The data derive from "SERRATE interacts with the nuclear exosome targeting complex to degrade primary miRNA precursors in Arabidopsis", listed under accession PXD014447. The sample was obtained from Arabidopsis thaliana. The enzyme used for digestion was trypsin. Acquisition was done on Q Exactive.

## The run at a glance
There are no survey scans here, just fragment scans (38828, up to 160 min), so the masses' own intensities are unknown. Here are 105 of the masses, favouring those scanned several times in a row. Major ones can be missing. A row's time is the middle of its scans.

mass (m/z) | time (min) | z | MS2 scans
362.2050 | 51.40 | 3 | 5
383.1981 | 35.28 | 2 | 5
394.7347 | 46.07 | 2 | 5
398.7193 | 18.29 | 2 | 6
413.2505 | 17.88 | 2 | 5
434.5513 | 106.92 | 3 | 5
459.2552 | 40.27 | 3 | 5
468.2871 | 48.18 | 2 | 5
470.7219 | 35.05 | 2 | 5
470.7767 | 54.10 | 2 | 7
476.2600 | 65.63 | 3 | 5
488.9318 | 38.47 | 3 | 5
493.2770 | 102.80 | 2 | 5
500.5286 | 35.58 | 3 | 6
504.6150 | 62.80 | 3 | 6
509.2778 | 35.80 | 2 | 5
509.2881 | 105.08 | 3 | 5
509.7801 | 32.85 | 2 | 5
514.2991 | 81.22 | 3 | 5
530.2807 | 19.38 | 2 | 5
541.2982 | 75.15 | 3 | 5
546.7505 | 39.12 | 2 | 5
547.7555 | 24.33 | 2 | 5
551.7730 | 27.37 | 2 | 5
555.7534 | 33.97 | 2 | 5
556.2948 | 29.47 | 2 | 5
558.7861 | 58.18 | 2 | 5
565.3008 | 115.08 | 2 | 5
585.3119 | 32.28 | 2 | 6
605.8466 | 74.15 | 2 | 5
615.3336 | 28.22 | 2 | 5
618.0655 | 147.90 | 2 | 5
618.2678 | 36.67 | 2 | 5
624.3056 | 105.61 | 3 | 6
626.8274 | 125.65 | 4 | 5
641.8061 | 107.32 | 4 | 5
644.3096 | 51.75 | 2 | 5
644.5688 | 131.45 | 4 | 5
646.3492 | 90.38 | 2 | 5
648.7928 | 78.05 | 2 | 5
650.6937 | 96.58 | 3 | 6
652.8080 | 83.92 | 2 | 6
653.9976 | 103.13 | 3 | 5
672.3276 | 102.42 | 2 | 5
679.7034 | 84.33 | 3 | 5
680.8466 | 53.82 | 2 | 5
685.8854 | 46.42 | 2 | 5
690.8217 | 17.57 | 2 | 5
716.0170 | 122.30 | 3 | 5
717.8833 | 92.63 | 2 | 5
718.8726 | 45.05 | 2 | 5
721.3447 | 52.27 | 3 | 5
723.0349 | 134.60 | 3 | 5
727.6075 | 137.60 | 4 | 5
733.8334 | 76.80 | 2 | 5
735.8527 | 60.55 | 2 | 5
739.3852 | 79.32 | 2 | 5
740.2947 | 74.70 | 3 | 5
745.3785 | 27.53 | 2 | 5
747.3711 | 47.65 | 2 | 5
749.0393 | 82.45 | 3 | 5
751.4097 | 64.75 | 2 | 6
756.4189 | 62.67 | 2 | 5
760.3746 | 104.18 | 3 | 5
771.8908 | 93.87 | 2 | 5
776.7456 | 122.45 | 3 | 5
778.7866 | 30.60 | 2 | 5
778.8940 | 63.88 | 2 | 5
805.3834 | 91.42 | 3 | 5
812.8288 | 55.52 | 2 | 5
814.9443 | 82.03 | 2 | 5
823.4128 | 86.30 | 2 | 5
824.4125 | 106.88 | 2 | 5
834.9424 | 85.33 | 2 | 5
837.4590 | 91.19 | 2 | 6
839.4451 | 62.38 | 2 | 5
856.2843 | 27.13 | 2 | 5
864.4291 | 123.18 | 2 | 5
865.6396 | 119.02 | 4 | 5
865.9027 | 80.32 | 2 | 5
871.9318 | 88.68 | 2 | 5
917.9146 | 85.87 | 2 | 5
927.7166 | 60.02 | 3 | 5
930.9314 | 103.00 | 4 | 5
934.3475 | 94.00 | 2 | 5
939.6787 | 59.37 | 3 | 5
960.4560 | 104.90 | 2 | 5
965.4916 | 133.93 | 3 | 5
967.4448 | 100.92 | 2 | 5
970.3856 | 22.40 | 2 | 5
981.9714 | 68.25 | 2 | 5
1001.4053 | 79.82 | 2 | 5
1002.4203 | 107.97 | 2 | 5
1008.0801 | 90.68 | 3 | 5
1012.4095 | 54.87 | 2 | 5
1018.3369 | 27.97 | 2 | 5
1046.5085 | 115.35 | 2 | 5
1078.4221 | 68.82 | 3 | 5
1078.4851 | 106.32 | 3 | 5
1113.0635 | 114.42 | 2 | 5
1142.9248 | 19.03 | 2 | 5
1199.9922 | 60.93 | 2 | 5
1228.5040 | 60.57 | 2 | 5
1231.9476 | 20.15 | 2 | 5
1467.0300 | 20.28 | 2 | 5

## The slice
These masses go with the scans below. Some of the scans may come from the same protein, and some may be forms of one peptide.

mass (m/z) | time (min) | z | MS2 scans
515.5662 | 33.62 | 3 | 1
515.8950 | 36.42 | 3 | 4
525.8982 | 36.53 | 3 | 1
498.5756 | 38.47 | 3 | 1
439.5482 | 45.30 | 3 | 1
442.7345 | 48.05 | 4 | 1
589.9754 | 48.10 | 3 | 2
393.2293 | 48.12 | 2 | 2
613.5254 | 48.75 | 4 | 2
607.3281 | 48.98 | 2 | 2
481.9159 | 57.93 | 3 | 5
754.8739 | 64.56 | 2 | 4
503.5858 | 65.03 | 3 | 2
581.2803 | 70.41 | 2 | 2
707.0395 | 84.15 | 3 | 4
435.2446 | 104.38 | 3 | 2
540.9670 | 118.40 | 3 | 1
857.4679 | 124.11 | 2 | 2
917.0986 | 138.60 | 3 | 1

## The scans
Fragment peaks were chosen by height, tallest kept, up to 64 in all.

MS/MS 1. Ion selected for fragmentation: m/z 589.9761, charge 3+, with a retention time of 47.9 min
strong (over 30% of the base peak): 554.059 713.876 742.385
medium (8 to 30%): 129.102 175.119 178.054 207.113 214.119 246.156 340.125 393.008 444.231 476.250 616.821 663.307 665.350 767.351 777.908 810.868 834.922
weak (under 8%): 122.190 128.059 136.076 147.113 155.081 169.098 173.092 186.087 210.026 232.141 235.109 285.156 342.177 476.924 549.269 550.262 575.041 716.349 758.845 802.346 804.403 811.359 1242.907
Sequence: VNAGPPPPKREESFSR
Chance of being right: 0.90
Ion assignments: 713.88 is y12++, 742.39 is y13++, 777.91 is y14++, 665.35 is y11++, 214.12 is b2, 175.12 is y1, 834.92 is y15++, 616.82 is y10++, 342.18 is b4, 285.16 is b3

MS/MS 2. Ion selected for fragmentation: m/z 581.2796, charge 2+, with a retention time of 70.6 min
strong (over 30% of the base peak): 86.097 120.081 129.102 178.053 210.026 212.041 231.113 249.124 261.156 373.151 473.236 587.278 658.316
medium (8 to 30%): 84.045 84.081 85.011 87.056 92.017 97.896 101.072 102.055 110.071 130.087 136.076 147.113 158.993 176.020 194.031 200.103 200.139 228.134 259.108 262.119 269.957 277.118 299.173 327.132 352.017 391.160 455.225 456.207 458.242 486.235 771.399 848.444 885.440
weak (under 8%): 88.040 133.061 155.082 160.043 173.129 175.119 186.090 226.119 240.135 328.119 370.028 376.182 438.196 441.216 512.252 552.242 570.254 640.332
Sequence: EFNLANPDNK
Chance of being right: 0.99
Ion assignments: 473.24 is y4, 373.15 is b3-H2O, 249.12 is a2, 86.10 is Imm-L/I, 658.32 is y6, 129.10 is y1-H2O, 261.16 is y2, 587.28 is y5, 120.08 is Imm-F, 885.44 is y8, 259.11 is b2-H2O, 84.08 is Imm-K-NH3, 771.40 is y7, 87.06 is Imm-N, 277.12 is b2, 391.16 is b3, 200.14 is internal NL-CO, 147.11 is y1, 84.05 is Imm-E-H2O, 456.21 is y4-NH3, 486.24 is b4-H2O, 455.23 is y4-H2O, 327.13 is internal NPD, 102.06 is a1, 228.13 is internal NL, 262.12 is internal FN, 130.09 is y1-NH3, 299.17 is internal NLA, 88.04 is Imm-D, 376.18 is y3, 570.25 is y5-NH3

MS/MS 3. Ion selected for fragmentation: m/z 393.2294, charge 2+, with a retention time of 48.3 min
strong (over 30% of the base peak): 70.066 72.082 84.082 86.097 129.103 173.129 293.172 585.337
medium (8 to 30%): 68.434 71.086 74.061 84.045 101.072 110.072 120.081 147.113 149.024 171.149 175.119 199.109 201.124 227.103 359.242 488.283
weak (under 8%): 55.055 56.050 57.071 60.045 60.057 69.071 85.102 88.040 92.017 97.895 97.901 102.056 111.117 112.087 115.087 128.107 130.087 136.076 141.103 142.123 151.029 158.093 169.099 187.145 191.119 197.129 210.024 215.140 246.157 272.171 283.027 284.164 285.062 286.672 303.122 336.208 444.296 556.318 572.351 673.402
Sequence: TVPELAR
Chance of being right: 0.75
Alternatives: SLPELAR - 0.25
The evidence is split between these peptides.
Ion assignments (first sequence): 173.13 is a2, 70.07 is Imm-P, 293.17 is y5++, 86.10 is Imm-L/I, 585.34 is y5, 72.08 is Imm-V, 359.24 is y3, 175.12 is y1, 488.28 is y4, 201.12 is b2, 227.10 is internal PE, 84.05 is Imm-E-H2O, 199.11 is internal PE-CO, 74.06 is a1, 197.13 is internal VP, 284.16 is y5-H2O++, 112.09 is Imm-R-NH3, 102.06 is Imm-E, 246.16 is y2, 158.09 is y1-NH3

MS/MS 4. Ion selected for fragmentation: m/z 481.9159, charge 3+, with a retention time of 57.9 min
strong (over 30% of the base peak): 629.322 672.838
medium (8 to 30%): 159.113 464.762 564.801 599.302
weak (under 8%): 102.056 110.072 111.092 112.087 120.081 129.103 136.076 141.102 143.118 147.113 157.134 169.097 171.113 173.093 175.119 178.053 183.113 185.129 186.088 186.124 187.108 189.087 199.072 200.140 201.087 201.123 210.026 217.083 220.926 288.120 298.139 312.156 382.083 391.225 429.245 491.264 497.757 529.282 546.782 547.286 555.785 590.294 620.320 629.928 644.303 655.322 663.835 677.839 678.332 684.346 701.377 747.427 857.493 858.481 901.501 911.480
Sequence: VSEAEARPPRGQF
Chance of being right: 0.99
Ion assignments: 672.84 is y12++, 629.32 is y11++, 564.80 is y10++, 464.76 is y8++, 159.11 is a2, 701.38 is y6, 187.11 is b2, 663.84 is y12-H2O++, 429.25 is y7++, 120.08 is Imm-F, 529.28 is y9++, 620.32 is y11-H2O++, 217.08 is internal SE, 102.06 is Imm-E, 911.48 is y8-NH3, 169.10 is b2-H2O, 189.09 is internal SE-CO, 201.09 is internal EA, 173.09 is internal EA-CO, 298.14 is b3-H2O, 288.12 is internal SEA, 684.35 is y6-NH3, 112.09 is Imm-R-NH3, 186.09 is internal GQ, 199.07 is internal SE-H2O

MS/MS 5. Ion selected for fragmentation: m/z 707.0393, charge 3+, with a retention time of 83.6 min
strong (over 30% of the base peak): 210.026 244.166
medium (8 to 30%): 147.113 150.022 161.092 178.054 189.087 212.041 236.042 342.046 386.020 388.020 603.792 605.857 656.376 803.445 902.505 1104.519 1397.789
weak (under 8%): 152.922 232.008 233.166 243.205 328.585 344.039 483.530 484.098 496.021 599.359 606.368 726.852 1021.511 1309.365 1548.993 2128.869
Sequence: TSSGSSSKPPSTIVFGNAAVPK
Chance of being right: 0.90
Ion assignments: 244.17 is y2, 803.45 is y8, 161.09 is a2, 189.09 is b2, 656.38 is y7, 902.51 is y9, 1397.79 is y14, 147.11 is y1, 1104.52 is b12, 599.36 is y6

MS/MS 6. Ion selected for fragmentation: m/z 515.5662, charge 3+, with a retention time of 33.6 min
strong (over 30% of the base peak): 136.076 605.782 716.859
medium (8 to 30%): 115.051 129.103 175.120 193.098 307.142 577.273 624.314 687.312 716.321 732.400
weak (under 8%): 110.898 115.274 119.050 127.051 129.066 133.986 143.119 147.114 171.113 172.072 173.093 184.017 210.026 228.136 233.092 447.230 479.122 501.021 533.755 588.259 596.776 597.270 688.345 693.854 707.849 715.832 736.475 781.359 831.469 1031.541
Sequence: GGGYGSERGGGYGSQR
Chance of being right: 0.99
Ion assignments: 605.78 is y12++, 136.08 is Imm-Y, 687.31 is y13++, 115.05 is b2, 577.27 is y11++, 175.12 is y1, 781.36 is y8, 596.78 is y12-H2O++, 715.83 is y14++, 533.76 is y10++, 447.23 is y4, 597.27 is y12-NH3++, 172.07 is b3

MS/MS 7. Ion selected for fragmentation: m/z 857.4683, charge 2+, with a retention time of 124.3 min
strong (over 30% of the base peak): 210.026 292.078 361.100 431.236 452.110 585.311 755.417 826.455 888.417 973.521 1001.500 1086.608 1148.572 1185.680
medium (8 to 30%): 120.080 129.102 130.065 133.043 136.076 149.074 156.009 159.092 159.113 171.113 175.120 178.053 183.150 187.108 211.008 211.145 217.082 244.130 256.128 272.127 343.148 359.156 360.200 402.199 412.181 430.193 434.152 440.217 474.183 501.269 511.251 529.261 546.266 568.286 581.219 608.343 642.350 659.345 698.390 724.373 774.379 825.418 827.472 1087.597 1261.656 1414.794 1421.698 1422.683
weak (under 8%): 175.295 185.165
Sequence: VASDGVVLFAGLPGQQR
Chance of being right: 0.99
Ion assignments: 585.31 is y5, 973.52 is y9, 1086.61 is y10, 755.42 is y7, 1185.68 is y11, 826.46 is y8, 431.24 is y3, 430.19 is b5, 529.26 is b6, 501.27 is a6, 412.18 is b5-H2O, 175.12 is y1, 171.11 is b2, 511.25 is b6-H2O, 120.08 is Imm-F, 568.29 is y5-NH3, 359.16 is internal SDGV, 698.39 is y6, 272.13 is internal DGV, 402.20 is a5
Another precursor seems to contribute: MC(cam)C(cam)LFINDLDAGAGR/2 at m/z 856.88, with 292.08 is b2, 360.20 is y4, 452.11 is b3, 546.27 is y6, 659.35 is y7, 774.38 is y8, 888.42 is y9, 1001.50 is y10, 1148.57 is y11, 1261.66 is y12

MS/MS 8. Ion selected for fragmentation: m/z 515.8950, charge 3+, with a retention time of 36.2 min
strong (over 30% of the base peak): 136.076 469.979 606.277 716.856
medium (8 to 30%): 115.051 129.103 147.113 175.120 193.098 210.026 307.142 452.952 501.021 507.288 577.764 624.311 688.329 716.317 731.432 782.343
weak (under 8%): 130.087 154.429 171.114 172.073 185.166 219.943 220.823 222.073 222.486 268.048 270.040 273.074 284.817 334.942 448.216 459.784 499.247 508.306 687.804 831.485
Sequence: GGGYGSERGGGYGSER
Chance of being right: 0.90
Ion assignments: 606.28 is y12++, 136.08 is Imm-Y, 175.12 is y1, 716.32 is y14++, 577.76 is y11++, 782.34 is y8, 115.05 is b2, 687.80 is y13++, 172.07 is b3, 448.22 is y4

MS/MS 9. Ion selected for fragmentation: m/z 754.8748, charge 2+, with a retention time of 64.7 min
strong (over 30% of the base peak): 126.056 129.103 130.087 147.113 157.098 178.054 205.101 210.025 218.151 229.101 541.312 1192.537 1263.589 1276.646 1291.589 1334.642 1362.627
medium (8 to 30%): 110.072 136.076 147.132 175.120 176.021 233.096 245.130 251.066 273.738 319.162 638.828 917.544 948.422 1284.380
Sequence: TMTEEERAPFVAK
Chance of being right: 0.90
Ion assignments: 218.15 is y2, 129.10 is y1-H2O, 205.10 is a2, 1192.54 is b10, 147.11 is y1, 130.09 is y1-NH3, 1291.59 is b11, 1362.63 is b12, 1334.64 is a12, 1276.65 is y11, 948.42 is b8, 638.83 is y11++, 233.10 is b2

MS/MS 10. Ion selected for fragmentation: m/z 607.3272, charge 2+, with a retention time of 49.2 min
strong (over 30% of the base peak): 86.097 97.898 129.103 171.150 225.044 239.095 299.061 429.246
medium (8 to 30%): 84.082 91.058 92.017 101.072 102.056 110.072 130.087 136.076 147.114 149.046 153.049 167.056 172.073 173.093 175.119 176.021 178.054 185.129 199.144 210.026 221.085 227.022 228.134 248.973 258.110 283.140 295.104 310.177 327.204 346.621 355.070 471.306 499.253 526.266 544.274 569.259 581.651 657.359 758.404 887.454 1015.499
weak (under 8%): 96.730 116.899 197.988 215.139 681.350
Sequence: VVQETIDPNAK
Chance of being right: 0.99
Ion assignments: 429.25 is y4, 129.10 is y1-H2O, 86.10 is Imm-L/I, 171.15 is a2, 499.25 is y9-H2O++, 544.27 is y5, 101.07 is Imm-Q, 84.08 is Imm-K-NH3, 758.40 is y7, 199.14 is b2, 310.18 is b3-NH3, 147.11 is y1, 1015.50 is y9, 887.45 is y8, 657.36 is y6, 283.14 is internal PNA, 327.20 is b3, 130.09 is y1-NH3, 102.06 is Imm-E, 526.27 is y5-H2O

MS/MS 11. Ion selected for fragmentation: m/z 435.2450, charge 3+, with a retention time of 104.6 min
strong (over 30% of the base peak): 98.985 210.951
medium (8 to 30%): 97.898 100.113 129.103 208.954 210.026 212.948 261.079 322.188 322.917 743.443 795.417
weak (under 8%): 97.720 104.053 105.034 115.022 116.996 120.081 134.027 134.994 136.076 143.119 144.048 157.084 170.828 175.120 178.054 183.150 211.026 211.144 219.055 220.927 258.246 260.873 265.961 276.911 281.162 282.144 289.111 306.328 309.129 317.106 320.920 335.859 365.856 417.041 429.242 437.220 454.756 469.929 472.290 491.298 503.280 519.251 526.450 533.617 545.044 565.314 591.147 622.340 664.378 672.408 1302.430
Sequence: QGLPLMVKDFR
Chance of being right: 0.99
Ion assignments: 322.19 is y2, 795.42 is y6, 503.28 is y8++, 454.76 is y7++, 491.30 is b5-H2O, 335.86 is y8+++, 565.31 is y4, 104.05 is Imm-M, 120.08 is Imm-F, 437.22 is y3, 622.34 is b6-H2O, 282.14 is b3-NH3, 175.12 is y1, 281.16 is b3-H2O, 429.24 is precursor-H2O+++, 664.38 is y5

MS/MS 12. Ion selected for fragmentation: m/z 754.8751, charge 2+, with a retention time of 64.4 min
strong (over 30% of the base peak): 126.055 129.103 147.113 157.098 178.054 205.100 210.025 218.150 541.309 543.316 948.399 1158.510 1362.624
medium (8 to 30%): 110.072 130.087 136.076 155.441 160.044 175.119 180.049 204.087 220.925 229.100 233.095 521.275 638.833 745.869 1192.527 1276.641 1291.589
The same precursor as scan 9 and at about the same time. Recurring here: scan 9's b2, b10, b11, b12, y1, y2, y11 and y11++.
Sequence: TMTEEERAPFVAK
Chance of being right: 0.90
Ion assignments: 218.15 is y2, 129.10 is y1-H2O, 147.11 is y1, 205.10 is a2, 948.40 is b8, 1362.62 is b12, 1291.59 is b11, 745.87 is precursor-H2O++, 1192.53 is b10, 130.09 is y1-NH3, 638.83 is y11++, 233.10 is b2, 1276.64 is y11

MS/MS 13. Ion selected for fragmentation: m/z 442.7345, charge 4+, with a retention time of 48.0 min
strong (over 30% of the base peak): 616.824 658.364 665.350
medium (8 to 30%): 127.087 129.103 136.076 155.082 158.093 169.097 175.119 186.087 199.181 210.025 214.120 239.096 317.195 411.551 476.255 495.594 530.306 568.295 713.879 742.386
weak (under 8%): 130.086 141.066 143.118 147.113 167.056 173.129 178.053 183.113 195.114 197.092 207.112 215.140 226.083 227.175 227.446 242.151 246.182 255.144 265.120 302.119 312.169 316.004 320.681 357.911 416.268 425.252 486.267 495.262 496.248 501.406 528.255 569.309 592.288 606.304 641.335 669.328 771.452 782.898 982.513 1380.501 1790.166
Same neutral mass as scan 1, in a different charge state and at about the same time. Shared peaks include that scan's b2, y1, y10++, y11++, y12++ and y13++.
Sequence: VNAGPPPPKREESFSR
Chance of being right: 0.99
Ion assignments: 665.35 is y11++, 616.82 is y10++, 476.26 is y12+++, 742.39 is y13++, 713.88 is y12++, 568.30 is y9++, 175.12 is y1, 127.09 is internal GP-CO, 186.09 is internal NA, 214.12 is b2, 158.09 is y1-NH3, 411.55 is y10+++, 155.08 is internal GP, 495.26 is y13+++, 496.25 is y4, 197.09 is b2-NH3, 195.11 is internal PP

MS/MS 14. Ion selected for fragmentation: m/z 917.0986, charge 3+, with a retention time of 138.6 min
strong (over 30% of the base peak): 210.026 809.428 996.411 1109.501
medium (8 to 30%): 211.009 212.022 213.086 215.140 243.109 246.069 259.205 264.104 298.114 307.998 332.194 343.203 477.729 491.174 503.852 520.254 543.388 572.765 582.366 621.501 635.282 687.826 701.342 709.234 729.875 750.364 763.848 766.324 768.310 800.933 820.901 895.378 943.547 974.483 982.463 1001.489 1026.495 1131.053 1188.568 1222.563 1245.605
Sequence: GGGSGGDGGGAADRVLNQLLTEMDGMNAK via the M+1 peak
Chance of being right: 0.90
Ion assignments: 1109.50 is y10, 996.41 is y9, 520.25 is y5, 215.14 is internal LT, 895.38 is y8, 1245.61 is y25++, 298.11 is b5-H2O, 635.28 is y6, 1222.56 is y11, 766.32 is y7, 243.11 is internal NQ, 974.48 is y17++, 1001.49 is y18-NH3++, 1131.05 is y22++, 332.19 is y3, 1188.57 is y23++, 763.85 is b18++

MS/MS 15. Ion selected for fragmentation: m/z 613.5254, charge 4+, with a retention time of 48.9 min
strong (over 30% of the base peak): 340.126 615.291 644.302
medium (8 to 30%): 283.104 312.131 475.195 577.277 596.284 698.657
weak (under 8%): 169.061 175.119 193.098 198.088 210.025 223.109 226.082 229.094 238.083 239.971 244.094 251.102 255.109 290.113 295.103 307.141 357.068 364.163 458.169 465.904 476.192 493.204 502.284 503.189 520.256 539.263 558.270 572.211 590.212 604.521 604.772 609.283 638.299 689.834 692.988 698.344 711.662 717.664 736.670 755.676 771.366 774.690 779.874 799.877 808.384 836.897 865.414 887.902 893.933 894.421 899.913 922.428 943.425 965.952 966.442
Sequence: no peptide assigned

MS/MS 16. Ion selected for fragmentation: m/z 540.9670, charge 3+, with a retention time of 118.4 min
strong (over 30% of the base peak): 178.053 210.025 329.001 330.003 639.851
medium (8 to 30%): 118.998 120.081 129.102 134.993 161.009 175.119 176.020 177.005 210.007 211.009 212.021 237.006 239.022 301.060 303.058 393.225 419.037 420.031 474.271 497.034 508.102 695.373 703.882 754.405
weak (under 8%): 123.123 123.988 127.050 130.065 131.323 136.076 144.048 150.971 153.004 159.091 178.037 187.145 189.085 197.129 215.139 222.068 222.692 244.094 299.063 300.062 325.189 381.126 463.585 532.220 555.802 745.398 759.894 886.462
Sequence: LTQPAYVALRDAFR
Chance of being right: 0.99
Ion assignments: 639.85 is y11++, 120.08 is Imm-F, 703.88 is y12++, 175.12 is y1, 393.23 is y3, 695.37 is y12-NH3++, 754.41 is y13++, 474.27 is y8++, 555.80 is y9++, 136.08 is Imm-Y, 215.14 is b2, 197.13 is b2-H2O, 745.40 is y13-H2O++, 325.19 is b3-H2O, 187.15 is a2

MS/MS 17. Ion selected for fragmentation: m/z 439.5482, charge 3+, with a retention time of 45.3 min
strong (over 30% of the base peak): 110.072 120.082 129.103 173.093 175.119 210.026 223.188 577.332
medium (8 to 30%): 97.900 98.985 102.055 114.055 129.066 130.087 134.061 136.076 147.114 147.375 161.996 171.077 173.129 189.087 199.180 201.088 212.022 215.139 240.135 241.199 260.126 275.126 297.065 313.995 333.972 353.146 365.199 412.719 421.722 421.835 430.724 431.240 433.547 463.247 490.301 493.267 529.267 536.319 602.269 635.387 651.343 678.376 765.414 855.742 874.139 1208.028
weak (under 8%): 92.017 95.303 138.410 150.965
Sequence: not identified

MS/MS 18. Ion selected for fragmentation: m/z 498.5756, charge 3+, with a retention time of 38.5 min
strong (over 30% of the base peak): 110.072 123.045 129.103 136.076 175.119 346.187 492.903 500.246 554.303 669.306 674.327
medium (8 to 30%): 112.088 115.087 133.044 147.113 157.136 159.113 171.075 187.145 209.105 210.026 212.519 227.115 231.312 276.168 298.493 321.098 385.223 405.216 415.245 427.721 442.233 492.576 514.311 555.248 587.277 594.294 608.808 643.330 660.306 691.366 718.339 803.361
Sequence: RLDDSSEC(cam)VTRR
Chance of being right: 0.99
Ion assignments: 492.90 is precursor-NH3+++, 175.12 is y1, 346.19 is y5++, 669.31 is y11++, 500.25 is b4, 803.36 is b7, 492.58 is precursor-H2O+++, 555.25 is y9++, 415.25 is y3-NH3, 133.04 is Imm-C(cam), 112.09 is Imm-R-NH3, 385.22 is b3, 660.31 is b11++, 691.37 is y5, 587.28 is b5, 514.31 is y4-NH3

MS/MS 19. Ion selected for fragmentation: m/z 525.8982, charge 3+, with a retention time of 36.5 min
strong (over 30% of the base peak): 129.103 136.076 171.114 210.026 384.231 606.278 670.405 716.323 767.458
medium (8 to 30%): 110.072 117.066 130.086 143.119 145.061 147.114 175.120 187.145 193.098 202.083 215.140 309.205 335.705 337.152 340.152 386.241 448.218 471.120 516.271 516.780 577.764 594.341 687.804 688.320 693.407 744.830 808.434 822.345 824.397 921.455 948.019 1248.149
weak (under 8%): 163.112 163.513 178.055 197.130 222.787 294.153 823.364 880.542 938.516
Sequence: SGGYGSERGGGYGSER
Chance of being right: 0.90
Ion assignments: 606.28 is y12++, 136.08 is Imm-Y, 716.32 is y14++, 145.06 is b2, 175.12 is y1, 744.83 is y15++, 687.80 is y13++, 117.07 is a2, 577.76 is y11++, 202.08 is b3, 448.22 is y4

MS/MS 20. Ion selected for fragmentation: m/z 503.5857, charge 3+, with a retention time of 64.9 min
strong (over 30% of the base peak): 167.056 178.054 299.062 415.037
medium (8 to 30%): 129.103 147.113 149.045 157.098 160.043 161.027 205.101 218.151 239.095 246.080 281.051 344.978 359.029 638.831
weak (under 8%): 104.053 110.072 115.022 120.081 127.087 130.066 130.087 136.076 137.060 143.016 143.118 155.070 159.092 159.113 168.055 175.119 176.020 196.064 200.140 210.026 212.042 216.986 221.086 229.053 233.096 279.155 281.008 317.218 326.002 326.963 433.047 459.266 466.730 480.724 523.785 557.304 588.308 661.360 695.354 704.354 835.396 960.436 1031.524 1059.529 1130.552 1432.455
Same neutral mass as scan 9, in a different charge state and at about the same time. The peaks in common include that scan's b2, y1, y2 and y11++.
Sequence: TMTEEERAPFVAK
Chance of being right: 0.99
Ion assignments: 638.83 is y11++, 205.10 is a2, 129.10 is y1-H2O, 147.11 is y1, 218.15 is y2, 130.09 is y1-NH3, 704.35 is y12++, 159.11 is y3++, 459.27 is y8++, 233.10 is b2, 120.08 is Imm-F, 588.31 is y10++, 317.22 is y3, 523.79 is y9++, 200.14 is y2-H2O, 695.35 is y12-H2O++, 104.05 is Imm-M

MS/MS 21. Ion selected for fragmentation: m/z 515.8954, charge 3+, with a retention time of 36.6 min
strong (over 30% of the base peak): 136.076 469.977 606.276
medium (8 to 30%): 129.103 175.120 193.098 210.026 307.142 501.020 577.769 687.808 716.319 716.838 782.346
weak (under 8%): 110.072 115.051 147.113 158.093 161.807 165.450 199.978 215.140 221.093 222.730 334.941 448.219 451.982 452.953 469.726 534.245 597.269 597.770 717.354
Same precursor as scan 8 and at about the same time. Recurring here: scan 8's b2, y1, y4, y8, y11++, y12++, y13++ and y14++.
Sequence: GGGYGSERGGGYGSER
Chance of being right: 0.99
Ion assignments: 606.28 is y12++, 136.08 is Imm-Y, 716.32 is y14++, 193.10 is internal GY-CO, 687.81 is y13++, 175.12 is y1, 782.35 is y8, 577.77 is y11++, 115.05 is b2, 469.73 is y9++, 448.22 is y4, 597.77 is y12-NH3++, 597.27 is y12-H2O++, 158.09 is y1-NH3, 534.25 is y10++, 221.09 is internal GY

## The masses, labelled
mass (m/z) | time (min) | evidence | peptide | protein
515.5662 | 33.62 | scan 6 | GGGYGSERGGGYGSQR | CP29A
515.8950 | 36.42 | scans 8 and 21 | GGGYGSERGGGYGSER | CP29A
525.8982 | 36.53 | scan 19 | SGGYGSERGGGYGSER | CP29A
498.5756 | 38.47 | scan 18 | RLDDSSEC(cam)VTRR | F15G16.210
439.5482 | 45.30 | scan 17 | not assigned | -
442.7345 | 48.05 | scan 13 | VNAGPPPPKREESFSR | CP29A
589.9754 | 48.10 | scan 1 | VNAGPPPPKREESFSR | CP29A
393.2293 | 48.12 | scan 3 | TVPELAR (uncertain) | CGR2 (or a close relative), if the peptide is right
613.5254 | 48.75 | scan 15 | not assigned | -
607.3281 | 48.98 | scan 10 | VVQETIDPNAK | UXS4
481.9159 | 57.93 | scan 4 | VSEAEARPPRGQF | CP29A
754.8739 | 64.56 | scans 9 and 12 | TMTEEERAPFVAK | HMGB5
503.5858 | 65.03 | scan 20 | TMTEEERAPFVAK | HMGB5
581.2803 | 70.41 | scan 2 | EFNLANPDNK | HMGB5
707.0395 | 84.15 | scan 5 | TSSGSSSKPPSTIVFGNAAVPK | F15G16.210
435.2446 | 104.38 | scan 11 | QGLPLMVKDFR | UXS4 (or a close relative)
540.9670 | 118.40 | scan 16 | LTQPAYVALRDAFR | F15G16.210
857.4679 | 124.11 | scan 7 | VASDGVVLFAGLPGQQR | CGR2
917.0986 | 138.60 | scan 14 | GGGSGGDGGGAADRVLNQLLTEMDGMNAK via the M+1 peak | CDC48A

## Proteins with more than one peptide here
- Scans 1, 4, 6, 8, 13, 19 and 21: 5 peptides of 29 kDa ribonucleoprotein, chloroplastic (CP29A, Q43349). These scans cover residues 172-187, 191-230 and 330-342 of its 342 residues.
- Scans 2, 9, 12 and 20: 2 peptides of High mobility group B protein 5 (HMGB5, O49597). These scans cover residues 51-60 and 75-87 of its 125 residues.
- Scans 5, 16 and 18: 3 peptides of Eukaryotic aspartyl protease family protein (F15G16.210, Q9M356). These scans cover residues 197-208, 291-312 and 372-385 of its 483 residues.
- Scans 10 and 11: 2 peptides of UDP-glucuronic acid decarboxylase 4 (UXS4, Q8S8T4). These scans cover residues 369-379 and 414-424 of its 443 residues. 1 of the peptides could also come from a close relative.